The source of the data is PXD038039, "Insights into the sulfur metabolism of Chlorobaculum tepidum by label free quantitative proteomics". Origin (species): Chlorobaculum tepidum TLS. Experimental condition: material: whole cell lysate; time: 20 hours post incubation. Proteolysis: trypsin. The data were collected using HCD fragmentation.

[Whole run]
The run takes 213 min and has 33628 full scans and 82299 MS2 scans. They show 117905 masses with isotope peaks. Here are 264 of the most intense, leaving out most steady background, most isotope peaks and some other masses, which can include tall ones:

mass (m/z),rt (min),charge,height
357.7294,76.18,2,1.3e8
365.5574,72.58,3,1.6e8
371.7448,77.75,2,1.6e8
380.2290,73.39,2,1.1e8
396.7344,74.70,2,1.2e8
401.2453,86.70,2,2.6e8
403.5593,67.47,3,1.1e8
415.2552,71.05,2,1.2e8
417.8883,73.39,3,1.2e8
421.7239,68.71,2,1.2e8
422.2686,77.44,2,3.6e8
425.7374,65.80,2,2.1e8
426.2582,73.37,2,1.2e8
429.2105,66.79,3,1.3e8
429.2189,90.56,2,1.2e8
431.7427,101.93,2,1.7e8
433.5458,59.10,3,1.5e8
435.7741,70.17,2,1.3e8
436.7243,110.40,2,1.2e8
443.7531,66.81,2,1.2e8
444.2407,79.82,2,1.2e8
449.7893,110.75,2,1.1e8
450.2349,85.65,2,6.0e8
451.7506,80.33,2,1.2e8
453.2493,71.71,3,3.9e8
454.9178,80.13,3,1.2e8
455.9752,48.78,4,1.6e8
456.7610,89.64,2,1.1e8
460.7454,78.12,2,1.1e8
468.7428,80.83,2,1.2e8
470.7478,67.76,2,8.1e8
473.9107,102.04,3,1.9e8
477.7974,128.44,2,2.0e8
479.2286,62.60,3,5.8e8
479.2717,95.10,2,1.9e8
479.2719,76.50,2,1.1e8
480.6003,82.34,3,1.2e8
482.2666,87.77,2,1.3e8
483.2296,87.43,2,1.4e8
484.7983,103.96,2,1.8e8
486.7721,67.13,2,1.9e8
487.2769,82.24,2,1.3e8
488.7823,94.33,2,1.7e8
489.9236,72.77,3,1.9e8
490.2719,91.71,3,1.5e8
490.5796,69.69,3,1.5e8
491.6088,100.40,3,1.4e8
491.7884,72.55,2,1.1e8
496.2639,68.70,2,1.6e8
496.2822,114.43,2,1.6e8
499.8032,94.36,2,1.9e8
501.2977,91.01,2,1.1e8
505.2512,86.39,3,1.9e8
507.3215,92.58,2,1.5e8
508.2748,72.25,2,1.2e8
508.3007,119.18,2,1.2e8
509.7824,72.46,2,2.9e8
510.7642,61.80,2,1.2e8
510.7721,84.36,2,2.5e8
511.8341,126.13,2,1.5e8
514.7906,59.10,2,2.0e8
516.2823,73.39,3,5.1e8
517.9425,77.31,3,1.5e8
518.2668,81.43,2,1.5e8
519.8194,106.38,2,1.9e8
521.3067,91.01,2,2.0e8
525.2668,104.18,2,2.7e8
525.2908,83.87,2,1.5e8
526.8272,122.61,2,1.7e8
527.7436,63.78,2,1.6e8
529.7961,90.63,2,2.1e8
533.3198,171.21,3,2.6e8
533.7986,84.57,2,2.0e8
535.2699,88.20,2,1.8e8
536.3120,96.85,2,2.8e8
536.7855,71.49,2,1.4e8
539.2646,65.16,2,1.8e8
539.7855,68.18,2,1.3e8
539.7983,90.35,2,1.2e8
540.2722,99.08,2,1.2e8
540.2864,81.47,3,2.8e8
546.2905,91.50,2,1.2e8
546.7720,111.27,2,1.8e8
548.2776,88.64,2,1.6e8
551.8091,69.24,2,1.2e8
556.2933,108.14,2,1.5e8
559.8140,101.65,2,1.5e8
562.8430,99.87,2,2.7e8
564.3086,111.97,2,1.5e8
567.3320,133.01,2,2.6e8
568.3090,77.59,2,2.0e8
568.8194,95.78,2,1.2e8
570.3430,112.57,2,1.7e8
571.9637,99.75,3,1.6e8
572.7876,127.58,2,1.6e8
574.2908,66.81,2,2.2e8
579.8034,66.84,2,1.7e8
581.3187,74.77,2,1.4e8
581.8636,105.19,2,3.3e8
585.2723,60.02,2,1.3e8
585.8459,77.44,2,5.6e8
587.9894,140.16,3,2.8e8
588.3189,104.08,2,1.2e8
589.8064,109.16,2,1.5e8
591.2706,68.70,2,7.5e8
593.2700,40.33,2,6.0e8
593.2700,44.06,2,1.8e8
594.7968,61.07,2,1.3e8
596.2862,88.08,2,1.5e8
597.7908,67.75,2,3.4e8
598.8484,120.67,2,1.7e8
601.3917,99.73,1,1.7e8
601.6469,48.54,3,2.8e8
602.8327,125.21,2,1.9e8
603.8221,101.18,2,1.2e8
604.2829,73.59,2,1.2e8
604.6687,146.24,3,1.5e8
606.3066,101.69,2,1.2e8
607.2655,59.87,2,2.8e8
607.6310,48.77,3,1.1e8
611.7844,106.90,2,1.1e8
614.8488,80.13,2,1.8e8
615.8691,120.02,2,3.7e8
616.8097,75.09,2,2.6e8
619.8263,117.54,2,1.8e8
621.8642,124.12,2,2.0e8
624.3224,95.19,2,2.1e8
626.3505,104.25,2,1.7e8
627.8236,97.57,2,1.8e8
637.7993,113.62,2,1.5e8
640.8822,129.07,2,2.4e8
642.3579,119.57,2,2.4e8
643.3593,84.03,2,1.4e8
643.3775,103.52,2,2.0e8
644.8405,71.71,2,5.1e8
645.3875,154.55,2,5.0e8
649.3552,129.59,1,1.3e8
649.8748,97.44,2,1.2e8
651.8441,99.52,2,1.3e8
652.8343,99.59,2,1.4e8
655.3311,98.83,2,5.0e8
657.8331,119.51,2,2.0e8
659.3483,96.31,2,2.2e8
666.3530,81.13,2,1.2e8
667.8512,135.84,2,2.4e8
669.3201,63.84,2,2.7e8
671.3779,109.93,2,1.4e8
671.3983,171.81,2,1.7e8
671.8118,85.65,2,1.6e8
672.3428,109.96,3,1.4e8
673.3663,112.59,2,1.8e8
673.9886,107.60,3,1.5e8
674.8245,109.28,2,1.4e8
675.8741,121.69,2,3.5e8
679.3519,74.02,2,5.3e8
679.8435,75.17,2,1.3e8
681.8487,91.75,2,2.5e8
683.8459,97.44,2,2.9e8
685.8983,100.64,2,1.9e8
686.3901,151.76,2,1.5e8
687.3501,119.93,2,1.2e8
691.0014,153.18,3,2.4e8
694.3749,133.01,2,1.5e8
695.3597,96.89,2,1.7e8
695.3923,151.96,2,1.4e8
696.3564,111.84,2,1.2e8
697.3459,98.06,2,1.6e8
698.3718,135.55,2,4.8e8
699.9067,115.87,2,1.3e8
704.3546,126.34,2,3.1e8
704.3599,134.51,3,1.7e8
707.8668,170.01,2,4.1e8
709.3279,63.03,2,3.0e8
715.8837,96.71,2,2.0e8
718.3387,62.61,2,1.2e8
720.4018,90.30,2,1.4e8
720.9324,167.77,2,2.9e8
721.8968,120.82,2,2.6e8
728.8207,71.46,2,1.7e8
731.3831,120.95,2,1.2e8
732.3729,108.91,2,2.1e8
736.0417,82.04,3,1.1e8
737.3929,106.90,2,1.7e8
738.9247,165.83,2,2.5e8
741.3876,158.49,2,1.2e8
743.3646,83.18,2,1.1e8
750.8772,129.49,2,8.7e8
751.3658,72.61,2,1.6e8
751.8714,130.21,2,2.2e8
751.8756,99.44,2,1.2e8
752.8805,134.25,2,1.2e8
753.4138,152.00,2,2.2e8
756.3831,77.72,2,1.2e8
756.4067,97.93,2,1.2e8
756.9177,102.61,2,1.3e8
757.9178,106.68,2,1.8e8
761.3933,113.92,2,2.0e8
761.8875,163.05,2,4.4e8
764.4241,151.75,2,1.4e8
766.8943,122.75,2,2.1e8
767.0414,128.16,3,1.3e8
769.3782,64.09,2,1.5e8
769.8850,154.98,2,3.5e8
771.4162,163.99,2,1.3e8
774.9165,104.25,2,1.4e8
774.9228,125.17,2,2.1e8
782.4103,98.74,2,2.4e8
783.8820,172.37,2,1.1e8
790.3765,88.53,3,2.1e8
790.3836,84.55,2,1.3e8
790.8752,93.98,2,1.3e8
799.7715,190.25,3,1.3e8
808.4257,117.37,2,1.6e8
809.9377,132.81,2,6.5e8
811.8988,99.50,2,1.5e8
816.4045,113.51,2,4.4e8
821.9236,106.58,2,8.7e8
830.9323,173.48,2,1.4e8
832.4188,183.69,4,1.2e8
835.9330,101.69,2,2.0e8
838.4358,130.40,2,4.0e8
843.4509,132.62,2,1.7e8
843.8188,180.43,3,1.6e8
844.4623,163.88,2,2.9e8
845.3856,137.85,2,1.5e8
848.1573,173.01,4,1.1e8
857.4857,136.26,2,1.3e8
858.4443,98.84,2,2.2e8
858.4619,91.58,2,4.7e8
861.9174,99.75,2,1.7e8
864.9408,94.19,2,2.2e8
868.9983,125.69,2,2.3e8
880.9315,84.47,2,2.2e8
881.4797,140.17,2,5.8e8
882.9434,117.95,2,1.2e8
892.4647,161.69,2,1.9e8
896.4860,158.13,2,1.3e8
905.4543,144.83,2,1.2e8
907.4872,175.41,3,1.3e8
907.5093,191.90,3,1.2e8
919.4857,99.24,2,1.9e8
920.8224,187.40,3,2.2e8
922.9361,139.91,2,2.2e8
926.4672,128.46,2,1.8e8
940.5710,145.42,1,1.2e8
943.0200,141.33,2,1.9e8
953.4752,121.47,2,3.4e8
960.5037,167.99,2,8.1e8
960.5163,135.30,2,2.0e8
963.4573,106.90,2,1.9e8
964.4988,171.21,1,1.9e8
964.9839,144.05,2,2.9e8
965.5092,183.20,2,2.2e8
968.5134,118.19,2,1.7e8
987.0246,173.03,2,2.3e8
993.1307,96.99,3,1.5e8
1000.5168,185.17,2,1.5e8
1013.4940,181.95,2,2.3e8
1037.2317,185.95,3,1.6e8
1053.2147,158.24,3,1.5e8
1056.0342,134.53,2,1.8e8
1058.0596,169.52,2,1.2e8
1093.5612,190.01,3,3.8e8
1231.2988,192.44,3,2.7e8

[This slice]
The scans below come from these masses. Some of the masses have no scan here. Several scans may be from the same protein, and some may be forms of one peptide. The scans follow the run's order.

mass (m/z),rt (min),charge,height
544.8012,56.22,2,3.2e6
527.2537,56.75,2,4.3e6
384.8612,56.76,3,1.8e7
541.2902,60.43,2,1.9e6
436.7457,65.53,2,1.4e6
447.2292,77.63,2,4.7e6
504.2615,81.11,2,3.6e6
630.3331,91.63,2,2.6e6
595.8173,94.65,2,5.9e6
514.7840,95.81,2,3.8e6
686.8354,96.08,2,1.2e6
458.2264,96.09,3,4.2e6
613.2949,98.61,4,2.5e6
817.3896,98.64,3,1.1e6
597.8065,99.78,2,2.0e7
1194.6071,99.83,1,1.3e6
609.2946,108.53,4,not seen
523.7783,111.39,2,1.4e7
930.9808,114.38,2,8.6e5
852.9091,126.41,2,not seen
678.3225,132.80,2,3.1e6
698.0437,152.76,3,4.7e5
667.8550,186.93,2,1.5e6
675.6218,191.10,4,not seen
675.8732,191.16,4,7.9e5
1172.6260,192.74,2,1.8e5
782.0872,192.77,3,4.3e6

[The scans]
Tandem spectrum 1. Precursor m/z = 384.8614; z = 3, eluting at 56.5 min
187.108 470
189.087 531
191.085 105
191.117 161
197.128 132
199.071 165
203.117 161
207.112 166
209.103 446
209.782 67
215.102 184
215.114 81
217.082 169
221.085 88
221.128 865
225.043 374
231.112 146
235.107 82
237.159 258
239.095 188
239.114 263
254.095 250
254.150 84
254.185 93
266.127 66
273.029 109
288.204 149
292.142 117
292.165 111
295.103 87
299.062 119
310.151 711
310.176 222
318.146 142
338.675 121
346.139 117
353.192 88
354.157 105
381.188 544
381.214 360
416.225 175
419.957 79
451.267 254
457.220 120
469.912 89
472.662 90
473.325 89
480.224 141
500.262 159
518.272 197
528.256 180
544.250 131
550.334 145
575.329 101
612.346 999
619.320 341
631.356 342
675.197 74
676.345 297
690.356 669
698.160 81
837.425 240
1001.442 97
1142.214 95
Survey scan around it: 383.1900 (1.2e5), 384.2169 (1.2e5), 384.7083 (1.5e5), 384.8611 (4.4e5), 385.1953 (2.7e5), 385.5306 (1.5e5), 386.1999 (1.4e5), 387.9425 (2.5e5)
Peptide call: VDTFATHAYK
How sure: 99%
Assignments: 187.108: a2, 215.102: b2, 292.165: y2-H2O, 310.176: y2, 381.214: y3, 500.262: y4-H2O, 518.272: y4, 619.320: y5, 690.356: y6, 837.425: y7

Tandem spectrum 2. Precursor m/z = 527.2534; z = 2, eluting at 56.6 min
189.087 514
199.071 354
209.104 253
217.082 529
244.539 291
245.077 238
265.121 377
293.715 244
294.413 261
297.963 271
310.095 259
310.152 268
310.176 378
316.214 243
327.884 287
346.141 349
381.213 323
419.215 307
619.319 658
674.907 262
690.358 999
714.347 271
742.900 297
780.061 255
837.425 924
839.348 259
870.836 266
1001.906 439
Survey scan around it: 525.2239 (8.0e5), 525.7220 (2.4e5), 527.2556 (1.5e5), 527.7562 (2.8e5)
Compared with scan 1, the neutral mass is about 99.07 Da lighter. The two peak together, so the shorter may have broken off the longer in the ion source. The peaks in common include that scan's y2, y3, y5, y6 and y7.
Peptide call: DTFATHAYK
How sure: 99%
Assignments: 189.087: a2, 199.071: b2-H2O, 209.104: int. HA, 217.082: b2, 310.152: int. ATH, 310.176: y2, 346.141: b3-H2O, 381.213: y3, 419.215: y7(2+), 619.319: y5, 690.358: y6, 837.425: y7

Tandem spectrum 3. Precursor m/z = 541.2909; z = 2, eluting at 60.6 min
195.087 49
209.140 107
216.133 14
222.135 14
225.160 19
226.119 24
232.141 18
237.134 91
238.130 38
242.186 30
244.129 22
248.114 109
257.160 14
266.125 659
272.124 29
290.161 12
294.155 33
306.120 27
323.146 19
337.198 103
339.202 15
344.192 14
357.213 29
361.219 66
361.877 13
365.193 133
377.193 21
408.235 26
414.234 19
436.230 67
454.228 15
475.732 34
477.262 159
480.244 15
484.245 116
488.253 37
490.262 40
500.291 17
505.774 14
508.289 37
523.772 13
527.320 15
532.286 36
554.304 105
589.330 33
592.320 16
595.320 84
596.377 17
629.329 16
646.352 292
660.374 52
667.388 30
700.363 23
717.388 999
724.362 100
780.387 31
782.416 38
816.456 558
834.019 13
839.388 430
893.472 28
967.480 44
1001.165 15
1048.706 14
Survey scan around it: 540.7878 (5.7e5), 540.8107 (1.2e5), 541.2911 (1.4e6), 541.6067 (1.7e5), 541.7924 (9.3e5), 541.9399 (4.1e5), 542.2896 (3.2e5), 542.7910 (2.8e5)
Peptide call: AGHVAGVESVR
How sure: 99%
Assignments: 195.087: int. GH, 209.140: int. HV-CO, 237.134: int. HV, 238.130: a3, 248.114: b3-H2O, 257.160: y2-NH3, 266.125: b3, 294.155: int. GHV, 337.198: a4, 344.192: y3-NH3, 361.219: y3, 365.193: b4, 408.235: a5, 436.230: b5, 477.262: y9(2+), 490.262: y4, 505.774: y10(2+), 532.286: parent-H2O(2+), 589.330: y5, 592.320: b7, 629.329: y6-NH3, 646.352: y6, 700.363: y7-NH3, 717.388: y7, 816.456: y8

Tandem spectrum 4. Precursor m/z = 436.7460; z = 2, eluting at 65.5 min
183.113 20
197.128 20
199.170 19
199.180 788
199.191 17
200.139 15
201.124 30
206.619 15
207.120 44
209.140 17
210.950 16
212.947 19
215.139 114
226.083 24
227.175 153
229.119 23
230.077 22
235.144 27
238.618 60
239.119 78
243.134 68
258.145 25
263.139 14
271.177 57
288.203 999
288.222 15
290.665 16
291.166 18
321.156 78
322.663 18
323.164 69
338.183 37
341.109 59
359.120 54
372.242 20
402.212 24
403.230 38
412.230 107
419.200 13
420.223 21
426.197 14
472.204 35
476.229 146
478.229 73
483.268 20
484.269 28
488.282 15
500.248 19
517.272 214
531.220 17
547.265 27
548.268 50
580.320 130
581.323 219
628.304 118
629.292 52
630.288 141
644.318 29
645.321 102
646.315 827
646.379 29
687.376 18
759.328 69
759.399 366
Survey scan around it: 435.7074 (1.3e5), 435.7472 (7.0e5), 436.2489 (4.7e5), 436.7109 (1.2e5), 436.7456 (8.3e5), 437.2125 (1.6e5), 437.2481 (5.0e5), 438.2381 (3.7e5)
Peptide call: LLENDIR
How sure: 99%
Assignments: 199.180: a2, 201.124: int. DI-CO, 215.139: int. LE-CO, 227.175: b2, 229.119: int. DI, 230.077: int. ND, 243.134: int. LE, 271.177: y2-NH3, 288.203: y2, 341.109: int. END-H2O, 359.120: int. END, 403.230: y3, 472.204: int. LEND, 500.248: y4-NH3, 517.272: y4, 628.304: y5-H2O, 629.292: y5-NH3, 646.315: y5, 759.399: y6

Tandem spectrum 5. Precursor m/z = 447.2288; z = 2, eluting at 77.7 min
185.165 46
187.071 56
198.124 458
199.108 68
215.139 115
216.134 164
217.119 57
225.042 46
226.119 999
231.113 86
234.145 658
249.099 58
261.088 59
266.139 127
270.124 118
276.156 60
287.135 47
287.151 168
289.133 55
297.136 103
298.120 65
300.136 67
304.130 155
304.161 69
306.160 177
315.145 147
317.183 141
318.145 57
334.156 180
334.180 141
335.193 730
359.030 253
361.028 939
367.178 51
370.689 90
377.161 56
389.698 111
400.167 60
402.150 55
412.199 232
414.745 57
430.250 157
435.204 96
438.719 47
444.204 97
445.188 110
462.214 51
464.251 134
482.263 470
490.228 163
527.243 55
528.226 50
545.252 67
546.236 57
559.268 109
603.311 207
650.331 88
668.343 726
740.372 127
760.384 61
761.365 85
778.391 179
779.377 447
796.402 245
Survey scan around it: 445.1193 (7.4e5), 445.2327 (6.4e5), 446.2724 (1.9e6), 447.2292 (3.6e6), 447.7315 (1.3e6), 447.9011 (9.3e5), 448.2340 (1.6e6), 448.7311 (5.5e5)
Peptide call: PQWFTSK
How sure: 99%
Assignments: 198.124: a2, 216.134: y2-H2O, 217.119: y2-NH3, 226.119: b2, 234.145: y2, 287.151: int. QW-CO, 306.160: int. WF-CO, 315.145: int. QW, 317.183: y3-H2O, 334.156: int. WF, 335.193: y3, 389.698: y6-H2O(2+), 412.199: b3, 435.204: int. WFT, 438.719: parent-NH3(2+), 462.214: int. QWF, 464.251: y4-H2O, 482.263: y4, 559.268: b4, 650.331: y5-H2O, 668.343: y5, 778.391: y6-H2O, 779.377: y6-NH3, 796.402: y6

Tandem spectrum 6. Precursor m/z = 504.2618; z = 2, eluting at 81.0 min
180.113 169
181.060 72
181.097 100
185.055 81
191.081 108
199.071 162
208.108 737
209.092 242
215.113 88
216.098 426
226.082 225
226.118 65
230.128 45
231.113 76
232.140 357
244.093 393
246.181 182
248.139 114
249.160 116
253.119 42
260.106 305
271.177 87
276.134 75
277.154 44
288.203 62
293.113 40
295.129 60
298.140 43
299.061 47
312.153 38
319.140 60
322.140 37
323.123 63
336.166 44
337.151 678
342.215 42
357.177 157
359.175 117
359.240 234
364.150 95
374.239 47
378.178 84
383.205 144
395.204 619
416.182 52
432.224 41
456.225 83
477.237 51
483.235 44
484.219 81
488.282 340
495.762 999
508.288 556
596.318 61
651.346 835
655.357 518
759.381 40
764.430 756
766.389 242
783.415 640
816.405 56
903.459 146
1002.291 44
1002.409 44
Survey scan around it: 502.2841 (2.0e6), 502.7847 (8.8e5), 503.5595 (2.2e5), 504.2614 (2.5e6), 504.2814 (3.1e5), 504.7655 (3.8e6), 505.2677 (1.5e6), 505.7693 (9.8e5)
Peptide call: NELYEAIR
How sure: 99%
Assignments: 216.098: a2, 226.082: b2-H2O, 244.093: b2, 271.177: y2-NH3, 288.203: y2, 342.215: y3-NH3, 357.177: b3, 359.240: y3, 364.150: int. YEA, 477.237: int. LYEA, 488.282: y4, 651.346: y5, 764.430: y6
Likely interfering peptide: QPQFLYGR, 2+, precursor 504.77. Ions: 226.118: b2, 232.140: y2, 395.204: y3, 508.288: y4, 655.357: y5, 783.415: y6

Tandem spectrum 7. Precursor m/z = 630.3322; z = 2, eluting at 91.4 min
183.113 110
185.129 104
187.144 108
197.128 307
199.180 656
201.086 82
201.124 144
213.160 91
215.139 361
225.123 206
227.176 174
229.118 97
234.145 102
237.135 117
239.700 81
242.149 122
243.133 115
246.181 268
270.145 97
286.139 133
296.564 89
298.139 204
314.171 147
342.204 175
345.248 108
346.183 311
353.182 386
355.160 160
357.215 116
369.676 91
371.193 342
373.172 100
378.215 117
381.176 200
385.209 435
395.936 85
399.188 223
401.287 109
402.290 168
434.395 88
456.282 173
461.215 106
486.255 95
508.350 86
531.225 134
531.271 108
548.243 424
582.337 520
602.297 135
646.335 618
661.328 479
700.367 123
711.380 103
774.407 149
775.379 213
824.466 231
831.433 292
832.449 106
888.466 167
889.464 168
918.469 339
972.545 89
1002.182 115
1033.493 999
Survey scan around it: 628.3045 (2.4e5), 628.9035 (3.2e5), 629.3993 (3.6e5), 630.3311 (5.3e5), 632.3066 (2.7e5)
Peptide call: LIDSGLISDNGR
How sure: 99%
Assignments: 199.180: a2, 227.176: b2, 342.204: b3, 346.183: y3, 373.172: int. IDSG, 461.215: y4, 486.255: b5, 548.243: y5, 661.328: y6, 774.407: y7, 831.433: y8, 918.469: y9, 1033.493: y10
Likely interfering peptide: ELQLEPM[Oxidation]VQR, 2+, precursor 629.83. Ions: 243.133: b2, 371.193: b3, 646.335: y5, 775.379: y6, 888.466: y7

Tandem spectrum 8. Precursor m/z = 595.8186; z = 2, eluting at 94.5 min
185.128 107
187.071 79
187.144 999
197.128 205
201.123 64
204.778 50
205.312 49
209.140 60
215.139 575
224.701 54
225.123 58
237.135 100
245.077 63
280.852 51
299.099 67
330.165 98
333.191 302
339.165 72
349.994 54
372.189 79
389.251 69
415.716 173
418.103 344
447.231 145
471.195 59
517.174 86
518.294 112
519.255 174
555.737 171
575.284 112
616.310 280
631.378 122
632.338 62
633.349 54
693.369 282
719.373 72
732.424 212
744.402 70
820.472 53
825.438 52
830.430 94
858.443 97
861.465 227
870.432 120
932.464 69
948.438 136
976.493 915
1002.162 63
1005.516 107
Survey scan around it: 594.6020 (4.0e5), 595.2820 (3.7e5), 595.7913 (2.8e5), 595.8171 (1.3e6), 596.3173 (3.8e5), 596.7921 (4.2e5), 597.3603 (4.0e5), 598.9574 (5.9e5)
Peptide call: TLDETIELTR
How sure: 99%
Assignments: 187.144: a2, 197.128: b2-H2O, 215.139: b2, 245.077: int. DE, 330.165: b3, 389.251: y3, 518.294: y4, 631.378: y5, 732.424: y6, 861.465: y7, 976.493: y8

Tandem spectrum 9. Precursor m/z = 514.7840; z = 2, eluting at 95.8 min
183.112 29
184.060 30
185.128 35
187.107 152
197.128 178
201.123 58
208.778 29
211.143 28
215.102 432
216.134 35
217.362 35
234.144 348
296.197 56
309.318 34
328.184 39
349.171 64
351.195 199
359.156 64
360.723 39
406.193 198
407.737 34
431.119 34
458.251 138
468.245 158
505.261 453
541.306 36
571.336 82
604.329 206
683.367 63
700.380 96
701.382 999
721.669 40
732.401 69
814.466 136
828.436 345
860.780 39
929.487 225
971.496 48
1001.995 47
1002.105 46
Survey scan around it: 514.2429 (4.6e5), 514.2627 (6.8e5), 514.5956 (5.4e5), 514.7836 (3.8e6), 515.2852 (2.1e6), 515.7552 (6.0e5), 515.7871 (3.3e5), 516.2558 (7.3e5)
Peptide call: VDLPVVGDSK
How sure: 99%
Assignments: 187.107: a2, 197.128: int. PV, 211.143: int. LP, 215.102: b2, 216.134: y2-H2O, 234.144: y2, 296.197: int. PVV, 328.184: b3, 349.171: y3, 351.195: y7(2+), 359.156: int. VGDS, 406.193: y4, 407.737: y8(2+), 468.245: int. PVVGD, 505.261: y5, 604.329: y6, 683.367: y7-H2O, 701.382: y7, 814.466: y8, 929.487: y9
Likely interfering peptide: VTGAEIPWR, 2+, precursor 514.78. Ions: 201.123: b2, 458.251: y3, 571.336: y4, 700.380: y5, 828.436: y7

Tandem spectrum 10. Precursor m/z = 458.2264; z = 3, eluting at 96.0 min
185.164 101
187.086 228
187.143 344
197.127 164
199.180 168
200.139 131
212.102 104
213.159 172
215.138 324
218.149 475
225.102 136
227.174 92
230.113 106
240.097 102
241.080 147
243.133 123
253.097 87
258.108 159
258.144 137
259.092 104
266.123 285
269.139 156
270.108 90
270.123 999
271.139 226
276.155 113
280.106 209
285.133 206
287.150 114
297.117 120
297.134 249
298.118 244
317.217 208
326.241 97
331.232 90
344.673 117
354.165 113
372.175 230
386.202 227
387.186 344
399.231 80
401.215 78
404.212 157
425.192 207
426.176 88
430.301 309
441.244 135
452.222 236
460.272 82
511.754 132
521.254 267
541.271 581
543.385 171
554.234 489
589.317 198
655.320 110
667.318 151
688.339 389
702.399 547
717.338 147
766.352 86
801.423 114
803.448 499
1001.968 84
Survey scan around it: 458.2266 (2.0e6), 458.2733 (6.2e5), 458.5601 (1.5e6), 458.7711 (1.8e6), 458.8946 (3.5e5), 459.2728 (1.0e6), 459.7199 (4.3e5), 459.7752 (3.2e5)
Peptide call: QWQELFHQEK
How sure: 99%
Assignments: 258.144: y2-H2O, 271.139: y4(2+), 276.155: y2, 287.150: a2, 297.134: b2-H2O, 298.118: b2-NH3, 344.673: y5(2+), 386.202: y3-H2O, 387.186: y3-NH3, 401.215: y6(2+), 404.212: y3, 425.192: b3-H2O, 426.176: b3-NH3, 452.222: parent-H2O(3+), 521.254: y8-NH3(2+), 541.271: y4, 554.234: b4-H2O, 667.318: b5-H2O, 688.339: y5, 801.423: y6
Likely interfering peptide: LTLEEIAK, 2+, precursor 458.77. Ions: 215.138: b2, 218.149: y2, 331.232: y3, 460.272: y4, 589.317: y5, 702.399: y6, 803.448: y7

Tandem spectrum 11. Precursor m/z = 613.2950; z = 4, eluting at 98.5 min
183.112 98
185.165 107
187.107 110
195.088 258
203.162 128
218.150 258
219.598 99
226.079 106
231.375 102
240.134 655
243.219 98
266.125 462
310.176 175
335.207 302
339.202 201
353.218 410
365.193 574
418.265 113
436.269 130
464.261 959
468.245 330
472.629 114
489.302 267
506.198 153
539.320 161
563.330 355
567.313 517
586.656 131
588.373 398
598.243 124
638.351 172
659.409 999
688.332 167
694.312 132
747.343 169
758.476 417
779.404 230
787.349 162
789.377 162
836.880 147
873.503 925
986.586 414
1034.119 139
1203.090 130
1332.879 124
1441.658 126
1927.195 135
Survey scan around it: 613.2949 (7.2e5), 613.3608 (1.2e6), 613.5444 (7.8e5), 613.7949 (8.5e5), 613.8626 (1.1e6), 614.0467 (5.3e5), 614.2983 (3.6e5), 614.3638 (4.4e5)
Peptide call: GHAVVVTDVGQHQM[Oxidation]WTSQYYK
How sure: 99%
Assignments: 195.088: b2, 266.125: b3, 310.176: y2, 365.193: b4, 436.269: a5, 464.261: b5, 563.330: b6, 688.332: y5, 694.312: y10(2+), 779.404: b8, 789.377: y6

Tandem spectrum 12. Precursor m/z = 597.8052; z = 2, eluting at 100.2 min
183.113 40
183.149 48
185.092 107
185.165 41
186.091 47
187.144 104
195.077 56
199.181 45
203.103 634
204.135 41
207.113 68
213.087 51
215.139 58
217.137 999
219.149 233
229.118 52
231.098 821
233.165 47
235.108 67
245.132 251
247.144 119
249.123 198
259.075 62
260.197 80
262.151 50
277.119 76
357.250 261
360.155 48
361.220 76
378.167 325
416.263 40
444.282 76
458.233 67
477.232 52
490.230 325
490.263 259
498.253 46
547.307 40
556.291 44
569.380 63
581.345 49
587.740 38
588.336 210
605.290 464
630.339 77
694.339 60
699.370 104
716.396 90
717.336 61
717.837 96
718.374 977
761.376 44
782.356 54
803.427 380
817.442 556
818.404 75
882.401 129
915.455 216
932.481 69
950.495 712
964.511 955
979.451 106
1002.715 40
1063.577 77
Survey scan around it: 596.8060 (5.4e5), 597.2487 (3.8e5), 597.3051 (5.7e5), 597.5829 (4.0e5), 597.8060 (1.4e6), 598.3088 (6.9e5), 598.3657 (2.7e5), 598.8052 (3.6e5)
Peptide call: TEFVIDEVSR
How sure: 99%
Assignments: 203.103: a2, 213.087: b2-H2O, 219.149: int. FV-CO, 229.118: int. ID, 231.098: b2, 247.144: int. FV, 249.123: int. EF-CO, 262.151: y2, 277.119: int. EF, 360.155: b3-H2O, 361.220: y3, 378.167: b3, 477.232: b4, 490.263: y4, 605.290: y5, 718.374: y6, 817.442: y7, 915.455: b8-H2O, 964.511: y8

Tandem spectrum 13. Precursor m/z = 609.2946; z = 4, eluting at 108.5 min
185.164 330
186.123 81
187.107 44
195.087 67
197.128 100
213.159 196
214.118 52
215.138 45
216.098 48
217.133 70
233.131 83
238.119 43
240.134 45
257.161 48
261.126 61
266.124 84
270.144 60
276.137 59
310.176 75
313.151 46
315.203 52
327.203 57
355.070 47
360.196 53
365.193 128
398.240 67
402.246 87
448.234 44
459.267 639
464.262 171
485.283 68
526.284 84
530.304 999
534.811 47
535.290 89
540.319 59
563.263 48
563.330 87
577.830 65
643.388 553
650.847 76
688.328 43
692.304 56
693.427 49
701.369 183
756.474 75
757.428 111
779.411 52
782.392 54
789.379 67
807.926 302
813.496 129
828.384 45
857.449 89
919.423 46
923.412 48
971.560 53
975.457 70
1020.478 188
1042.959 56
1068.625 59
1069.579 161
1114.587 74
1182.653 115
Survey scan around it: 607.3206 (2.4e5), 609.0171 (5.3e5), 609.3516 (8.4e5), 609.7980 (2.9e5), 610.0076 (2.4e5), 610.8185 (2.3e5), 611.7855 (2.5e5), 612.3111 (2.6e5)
Compared with scan 11, the neutral mass is about 16.00 Da lighter. The peaks in common include that scan's b3, b4, b5, b6, b8, y2, y5 and y6.
Peptide call: GHAVVVTDVGQHQMWTSQYYK
How sure: 90%
Assignments: 195.087: b2, 266.124: b3, 310.176: y2, 365.193: b4, 464.262: b5, 563.330: b6, 688.328: y5, 779.411: b8, 789.379: y6, 828.384: y13(2+), 975.457: y7
Likely interfering peptide: VLM[Oxidation]KPATPGTGLIAGGAVR, 3+, precursor 609.02. Ions: 213.159: b2, 360.196: b3, 402.246: y4, 459.267: y5, 530.304: y6, 643.388: y7, 756.474: y8, 757.428: b7, 813.496: y9, 971.560: y11, 1182.653: b12

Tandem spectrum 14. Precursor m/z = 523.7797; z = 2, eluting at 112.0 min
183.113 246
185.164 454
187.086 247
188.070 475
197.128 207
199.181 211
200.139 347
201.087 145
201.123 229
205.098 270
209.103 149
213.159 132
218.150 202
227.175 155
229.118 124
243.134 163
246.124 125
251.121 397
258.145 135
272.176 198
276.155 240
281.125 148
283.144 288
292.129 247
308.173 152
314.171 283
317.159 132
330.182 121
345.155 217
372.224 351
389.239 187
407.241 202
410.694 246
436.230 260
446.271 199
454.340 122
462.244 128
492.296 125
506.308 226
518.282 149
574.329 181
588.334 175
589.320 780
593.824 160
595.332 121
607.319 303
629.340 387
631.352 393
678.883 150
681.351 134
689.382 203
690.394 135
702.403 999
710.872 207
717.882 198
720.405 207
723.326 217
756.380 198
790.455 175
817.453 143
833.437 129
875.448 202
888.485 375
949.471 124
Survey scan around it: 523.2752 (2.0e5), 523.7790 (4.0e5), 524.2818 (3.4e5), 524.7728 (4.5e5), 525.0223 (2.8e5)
Peptide call: SAWLAEIEK
How sure: 99%
Assignments: 258.145: y2-H2O, 276.155: y2, 314.171: int. LAE, 317.159: a3, 345.155: b3, 389.239: y3, 436.230: y7-NH3(2+), 518.282: y4, 589.320: y5, 702.403: y6, 888.485: y7
Likely interfering peptide: GNGPLDAFVR, 2+, precursor 523.28. Ions: 492.296: y4, 607.319: y5, 720.405: y6, 817.453: y7

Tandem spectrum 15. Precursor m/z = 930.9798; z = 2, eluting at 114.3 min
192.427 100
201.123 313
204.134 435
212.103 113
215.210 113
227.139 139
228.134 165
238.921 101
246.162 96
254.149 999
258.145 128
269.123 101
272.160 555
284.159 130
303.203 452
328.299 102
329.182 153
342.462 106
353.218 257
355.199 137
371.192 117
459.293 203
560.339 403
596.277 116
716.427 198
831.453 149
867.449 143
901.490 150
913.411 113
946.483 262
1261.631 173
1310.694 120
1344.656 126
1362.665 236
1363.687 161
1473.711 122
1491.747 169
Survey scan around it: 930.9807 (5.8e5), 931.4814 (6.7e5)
Peptide call: GITVQTSDLDDGVTGVVGK
How sure: 99%
Assignments: 201.123: int. TV, 204.134: y2, 228.134: int. VQ, 254.149: b3-H2O, 258.145: int. GVT, 272.160: b3, 303.203: y3, 329.182: int. TVQ, 353.218: b4-H2O, 459.293: y5, 560.339: y6, 716.427: y8, 831.453: y9, 946.483: y10, 1261.631: y13, 1344.656: y14-H2O, 1362.665: y14, 1473.711: y15-NH3

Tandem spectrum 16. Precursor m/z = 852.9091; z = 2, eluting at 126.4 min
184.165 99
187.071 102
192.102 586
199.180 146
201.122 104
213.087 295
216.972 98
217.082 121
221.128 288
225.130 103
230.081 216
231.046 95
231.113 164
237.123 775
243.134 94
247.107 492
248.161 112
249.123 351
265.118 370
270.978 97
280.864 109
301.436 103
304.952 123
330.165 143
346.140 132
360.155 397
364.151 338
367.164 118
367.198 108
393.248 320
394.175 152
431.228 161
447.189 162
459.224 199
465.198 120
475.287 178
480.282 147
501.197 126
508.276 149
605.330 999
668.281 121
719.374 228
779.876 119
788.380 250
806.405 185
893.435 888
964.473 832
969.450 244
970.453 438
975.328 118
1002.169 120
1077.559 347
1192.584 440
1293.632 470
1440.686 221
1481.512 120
Peptide call: YTFTDLASSNPDFVK
How sure: 99%
Assignments: 213.087: int. PD, 217.082: int. TD, 221.128: int. TF-CO, 231.113: int. TF-H2O, 237.123: a2, 247.107: b2-H2O, 249.123: int. TF, 265.118: b2, 330.165: int. TDL, 346.140: int. FTD-H2O, 360.155: int. PDF, 364.151: int. FTD, 393.248: y3, 394.175: b3-H2O, 459.224: int. PDFV, 465.198: int. TFTD, 508.276: y4, 605.330: y5, 719.374: y6, 806.405: y7, 893.435: y8, 964.473: y9, 1077.559: y10, 1192.584: y11, 1293.632: y12

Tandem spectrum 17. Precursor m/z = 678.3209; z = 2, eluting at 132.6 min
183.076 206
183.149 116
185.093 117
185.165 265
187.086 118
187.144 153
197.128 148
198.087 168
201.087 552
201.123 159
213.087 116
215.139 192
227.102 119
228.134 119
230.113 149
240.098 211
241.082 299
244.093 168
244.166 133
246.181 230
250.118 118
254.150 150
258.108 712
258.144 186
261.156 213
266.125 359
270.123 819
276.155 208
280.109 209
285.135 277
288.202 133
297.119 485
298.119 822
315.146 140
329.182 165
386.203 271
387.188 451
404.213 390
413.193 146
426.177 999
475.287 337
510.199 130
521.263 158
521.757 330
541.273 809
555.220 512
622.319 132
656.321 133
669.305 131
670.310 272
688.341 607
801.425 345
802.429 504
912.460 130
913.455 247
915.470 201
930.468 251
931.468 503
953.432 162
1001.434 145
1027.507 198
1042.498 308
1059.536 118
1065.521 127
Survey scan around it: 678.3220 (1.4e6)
Against scan 10, the neutral mass is about 17.03 Da lighter. The peaks in common include that scan's y2, y3, y4, y5 and y6.
Peptide call: [Gln->pyro-Glu]-QWQELFHQEK
How sure: 99%
Assignments: 230.113: int. QE-CO, 240.098: int. QE-H2O, 258.108: int. QE, 258.144: y2-H2O, 266.125: int. HQ, 270.123: a2, 276.155: y2, 280.109: b2-H2O, 285.135: int. FH, 298.119: b2, 315.146: int. WQ, 386.203: y3-H2O, 387.188: y3-NH3, 404.213: y3, 413.193: int. FHQ, 426.177: b3, 541.273: y4, 555.220: b4, 688.341: y5, 801.425: y6, 912.460: y7-H2O, 930.468: y7

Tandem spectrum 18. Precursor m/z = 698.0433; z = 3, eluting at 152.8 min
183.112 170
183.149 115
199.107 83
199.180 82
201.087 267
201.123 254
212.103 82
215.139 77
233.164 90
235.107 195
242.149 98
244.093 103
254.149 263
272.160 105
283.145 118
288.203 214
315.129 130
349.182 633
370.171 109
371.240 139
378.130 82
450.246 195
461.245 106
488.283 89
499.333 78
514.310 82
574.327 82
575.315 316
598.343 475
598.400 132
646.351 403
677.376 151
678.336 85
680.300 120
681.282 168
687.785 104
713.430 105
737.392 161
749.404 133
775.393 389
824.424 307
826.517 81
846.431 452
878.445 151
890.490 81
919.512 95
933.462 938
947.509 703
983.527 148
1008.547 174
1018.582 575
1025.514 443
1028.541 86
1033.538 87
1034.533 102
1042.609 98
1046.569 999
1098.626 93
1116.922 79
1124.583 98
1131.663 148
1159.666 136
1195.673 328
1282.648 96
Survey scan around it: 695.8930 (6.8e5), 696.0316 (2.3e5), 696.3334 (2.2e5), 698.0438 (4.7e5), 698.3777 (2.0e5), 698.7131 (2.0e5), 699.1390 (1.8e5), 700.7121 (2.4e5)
Peptide call: RPLFYVGGGVISAEASAELR
How sure: 99%
Assignments: 254.149: int. ISA-H2O, 272.160: int. ISA, 288.203: y2, 488.283: y4, 514.310: b4, 575.315: y5, 646.351: y6, 677.376: b5, 775.393: y7, 846.431: y8, 890.490: b8, 919.512: a9, 933.462: y9, 947.509: b9, 1018.582: a10, 1028.541: y10-H2O, 1046.569: b10, 1131.663: a11, 1159.666: b11

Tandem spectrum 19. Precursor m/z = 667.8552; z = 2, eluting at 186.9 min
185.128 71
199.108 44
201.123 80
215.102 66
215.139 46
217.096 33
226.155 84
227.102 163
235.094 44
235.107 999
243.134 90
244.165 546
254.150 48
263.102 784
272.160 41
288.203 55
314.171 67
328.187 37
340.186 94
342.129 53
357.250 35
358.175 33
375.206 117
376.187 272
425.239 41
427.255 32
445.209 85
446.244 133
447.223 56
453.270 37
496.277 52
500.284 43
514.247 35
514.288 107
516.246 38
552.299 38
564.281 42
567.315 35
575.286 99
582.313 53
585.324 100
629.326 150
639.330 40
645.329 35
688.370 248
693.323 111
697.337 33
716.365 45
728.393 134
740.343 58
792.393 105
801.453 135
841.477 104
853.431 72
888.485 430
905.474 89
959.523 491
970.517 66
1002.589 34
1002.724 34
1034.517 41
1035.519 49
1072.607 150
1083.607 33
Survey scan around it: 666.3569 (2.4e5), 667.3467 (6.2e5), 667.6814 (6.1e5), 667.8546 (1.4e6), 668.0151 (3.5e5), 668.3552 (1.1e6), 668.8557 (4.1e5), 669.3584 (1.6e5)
Peptide call: DFLASLIEAMPK
How sure: 99%
Assignments: 185.128: int. LA, 201.123: int. SL, 215.139: int. IE-CO, 226.155: y2-H2O, 235.107: a2, 243.134: int. IE, 244.165: y2, 254.150: int. LAS-H2O, 263.102: b2, 272.160: int. LAS, 314.171: int. IEA, 358.175: b3-H2O, 375.206: y3, 376.187: b3, 427.255: int. LIEA, 445.209: int. IEAM, 446.244: y4, 447.223: b4, 516.246: b5-H2O, 575.286: y5, 629.326: b6-H2O, 688.370: y6, 801.453: y7, 888.485: y8, 959.523: y9, 1072.607: y10

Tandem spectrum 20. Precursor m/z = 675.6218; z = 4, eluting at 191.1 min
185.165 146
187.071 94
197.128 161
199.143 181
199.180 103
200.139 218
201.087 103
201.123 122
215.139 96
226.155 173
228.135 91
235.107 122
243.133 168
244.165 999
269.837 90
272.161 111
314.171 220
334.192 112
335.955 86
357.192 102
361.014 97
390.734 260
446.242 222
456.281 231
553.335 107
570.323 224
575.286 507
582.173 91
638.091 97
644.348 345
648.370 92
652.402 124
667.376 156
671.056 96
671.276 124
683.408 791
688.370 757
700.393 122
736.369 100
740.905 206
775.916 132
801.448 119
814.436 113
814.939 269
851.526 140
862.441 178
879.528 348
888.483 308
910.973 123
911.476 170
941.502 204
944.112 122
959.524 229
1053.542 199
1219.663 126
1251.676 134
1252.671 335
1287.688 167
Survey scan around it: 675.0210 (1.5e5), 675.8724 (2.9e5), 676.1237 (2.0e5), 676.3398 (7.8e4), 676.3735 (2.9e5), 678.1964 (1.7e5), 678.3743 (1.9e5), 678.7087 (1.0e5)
Relative to scan 19, this peptide measures about 1364.76 Da heavier. Recurring here: scan 19's y2, y4, y5, y6, y7, y8 and y9.
Peptide call: NIKVDLPVVGDSKDFLASLIEAMPK
How sure: 99%
Assignments: 197.128: int. PV, 199.143: int. VV, 200.139: a2, 201.087: int. EA, 201.123: int. SL, 215.139: int. IE-CO, 226.155: y2-H2O, 228.135: b2, 243.133: int. IE, 244.165: y2, 272.161: int. LAS, 314.171: int. IEA, 390.734: b7(2+), 446.242: y4, 456.281: int. IKVD, 570.323: b5, 575.286: y5, 683.408: b6, 688.370: y6, 740.905: b14(2+), 801.448: y7, 814.436: b15(2+), 879.528: b8, 888.483: y8, 910.973: y17(2+), 911.476: y17(2+) 13C, 941.502: y9-H2O, 959.524: y9, 1219.663: y11

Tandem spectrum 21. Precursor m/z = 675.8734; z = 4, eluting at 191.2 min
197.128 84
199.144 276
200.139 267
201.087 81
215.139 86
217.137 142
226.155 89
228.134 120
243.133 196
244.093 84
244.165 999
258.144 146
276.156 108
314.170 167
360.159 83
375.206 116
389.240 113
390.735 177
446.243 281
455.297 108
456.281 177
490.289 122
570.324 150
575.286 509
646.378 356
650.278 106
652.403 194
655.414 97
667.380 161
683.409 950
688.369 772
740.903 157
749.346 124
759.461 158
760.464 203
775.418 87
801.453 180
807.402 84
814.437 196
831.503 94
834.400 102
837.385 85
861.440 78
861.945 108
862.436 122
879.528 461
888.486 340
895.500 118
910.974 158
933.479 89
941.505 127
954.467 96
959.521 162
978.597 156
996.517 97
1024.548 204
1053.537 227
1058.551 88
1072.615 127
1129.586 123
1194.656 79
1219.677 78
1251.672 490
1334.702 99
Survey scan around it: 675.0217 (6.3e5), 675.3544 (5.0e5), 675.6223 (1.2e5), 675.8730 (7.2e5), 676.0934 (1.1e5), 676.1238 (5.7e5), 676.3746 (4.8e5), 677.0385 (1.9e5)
Peptide call: NIKVDLPVVGDSKDFLASLIEAMPK with an M+1 precursor
How sure: 99%
Assignments: 197.128: int. PV, 199.144: int. VV, 200.139: a2, 201.087: int. EA, 215.139: int. IE-CO, 226.155: y2-H2O, 228.134: b2, 243.133: int. IE, 244.165: y2, 314.170: int. IEA, 375.206: y3, 390.735: b7(2+), 446.243: y4, 455.297: b4, 456.281: int. IKVD, 570.324: b5, 575.286: y5, 655.414: a6, 683.409: b6, 688.369: y6, 740.903: b14(2+), 775.418: y14(2+), 801.453: y7, 814.437: b15(2+), 861.440: y16(2+), 861.945: y16(2+) 13C, 879.528: b8, 888.486: y8, 910.974: y17(2+), 941.505: y9-H2O, 959.521: y9, 978.597: b9, 1072.615: y10, 1219.677: y11, 1334.702: y12

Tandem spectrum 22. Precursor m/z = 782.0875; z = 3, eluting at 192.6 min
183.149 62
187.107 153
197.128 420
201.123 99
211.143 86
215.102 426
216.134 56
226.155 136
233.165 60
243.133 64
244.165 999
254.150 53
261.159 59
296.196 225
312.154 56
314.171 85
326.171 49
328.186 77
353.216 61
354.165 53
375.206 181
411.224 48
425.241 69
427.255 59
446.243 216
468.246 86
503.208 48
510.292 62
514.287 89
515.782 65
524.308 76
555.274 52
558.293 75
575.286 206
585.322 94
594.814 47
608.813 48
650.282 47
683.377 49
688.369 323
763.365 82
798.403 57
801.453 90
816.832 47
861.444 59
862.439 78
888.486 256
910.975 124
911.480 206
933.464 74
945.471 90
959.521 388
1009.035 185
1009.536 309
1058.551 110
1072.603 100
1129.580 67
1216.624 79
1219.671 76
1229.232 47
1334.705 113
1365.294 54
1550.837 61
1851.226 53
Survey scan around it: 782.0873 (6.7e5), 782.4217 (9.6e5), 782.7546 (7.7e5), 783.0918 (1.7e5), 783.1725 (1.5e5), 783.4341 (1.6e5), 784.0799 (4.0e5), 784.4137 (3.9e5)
Compared with scan 20, this peptide measures about 355.22 Da lighter. Recurring here: scan 20's y4, y5, y6, y7, y8, y9, y11 and y17(2+). Shifted by that mass: scan 20's b5 to 215.102 (b2 here), b6 to 328.186 (b3 here), b8 to 524.308 (b5 here).
Peptide call: VDLPVVGDSKDFLASLIEAMPK
How sure: 99%
Assignments: 183.149: int. LP-CO, 187.107: a2, 197.128: int. PV, 201.123: int. SL, 211.143: int. LP, 215.102: b2, 216.134: int. SK, 226.155: y2-H2O, 233.165: int. FL-CO, 243.133: int. IE, 244.165: y2, 261.159: int. FL, 296.196: int. PVV, 314.171: int. IEA, 326.171: int. DLP, 328.186: b3, 353.216: int. PVVG, 375.206: y3, 425.241: b4, 427.255: int. LIEA, 446.243: y4, 468.246: int. PVVGD, 524.308: b5, 555.274: int. PVVGDS, 575.286: y5, 688.369: y6, 801.453: y7, 861.444: y16(2+), 888.486: y8, 910.975: y17(2+), 911.480: y17(2+) 13C, 959.521: y9, 1009.035: y19(2+), 1009.536: y19(2+) 13C, 1072.603: y10, 1219.671: y11, 1334.705: y12

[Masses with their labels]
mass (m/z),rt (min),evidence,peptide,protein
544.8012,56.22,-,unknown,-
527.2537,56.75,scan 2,DTFATHAYK,ilvB
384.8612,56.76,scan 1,VDTFATHAYK,ilvB
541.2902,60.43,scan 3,AGHVAGVESVR,uppS
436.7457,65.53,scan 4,LLENDIR,uppS
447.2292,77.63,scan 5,PQWFTSK,uppS
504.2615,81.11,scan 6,NELYEAIR,uppS
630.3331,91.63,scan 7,LIDSGLISDNGR,Coenzyme Q-binding protein COQ10 START domain-containing protein (Q8KDI9)
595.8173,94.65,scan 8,TLDETIELTR,uppS
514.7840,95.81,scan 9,VDLPVVGDSK,ilvB
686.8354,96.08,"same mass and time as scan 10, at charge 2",QWQELFHQEK,ilvB
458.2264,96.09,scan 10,QWQELFHQEK,ilvB
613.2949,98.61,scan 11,GHAVVVTDVGQHQM[Oxidation]WTSQYYK,ilvB
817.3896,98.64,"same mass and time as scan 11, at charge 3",GHAVVVTDVGQHQM[Oxidation]WTSQYYK,ilvB
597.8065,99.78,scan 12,TEFVIDEVSR,ilvB
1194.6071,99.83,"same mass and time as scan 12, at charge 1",TEFVIDEVSR,ilvB
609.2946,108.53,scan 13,GHAVVVTDVGQHQMWTSQYYK,ilvB
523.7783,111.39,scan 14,SAWLAEIEK,ilvB
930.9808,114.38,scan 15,GITVQTSDLDDGVTGVVGK,Coenzyme Q-binding protein COQ10 START domain-containing protein (Q8KDI9)
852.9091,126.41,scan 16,YTFTDLASSNPDFVK,ilvB
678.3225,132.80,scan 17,[Gln->pyro-Glu]-QWQELFHQEK,ilvB
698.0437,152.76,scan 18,RPLFYVGGGVISAEASAELR,ilvB
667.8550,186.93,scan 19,DFLASLIEAMPK,ilvB
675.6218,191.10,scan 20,NIKVDLPVVGDSKDFLASLIEAMPK,ilvB
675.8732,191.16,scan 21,NIKVDLPVVGDSKDFLASLIEAMPK with an M+1 precursor,ilvB
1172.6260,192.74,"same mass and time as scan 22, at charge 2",VDLPVVGDSKDFLASLIEAMPK,ilvB
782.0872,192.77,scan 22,VDLPVVGDSKDFLASLIEAMPK,ilvB

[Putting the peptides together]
- Scans 1, 2, 9, 10, 11, 12, 13, 14, 16, 17, 18, 19, 20, 21 and 22: 12 peptides of Acetolactate synthase (ilvB, Q8KER5). These scans cover residues 210-229, 293-302, 315-339, 345-353, 371-380, 384-404 and 480-504 of its 573 residues.
- Scans 3, 4, 5, 6 and 8: 5 peptides of Isoprenyl transferase (uppS, Q8KFQ5). These scans cover residues 2-8, 50-60, 109-115, 132-141 and 236-243 of its 265 residues.
- Scans 7 and 15: 2 peptides of Coenzyme Q-binding protein COQ10 START domain-containing protein (CT1061, Q8KDI9). These scans cover residues 52-70 and 97-108 of its 235 residues.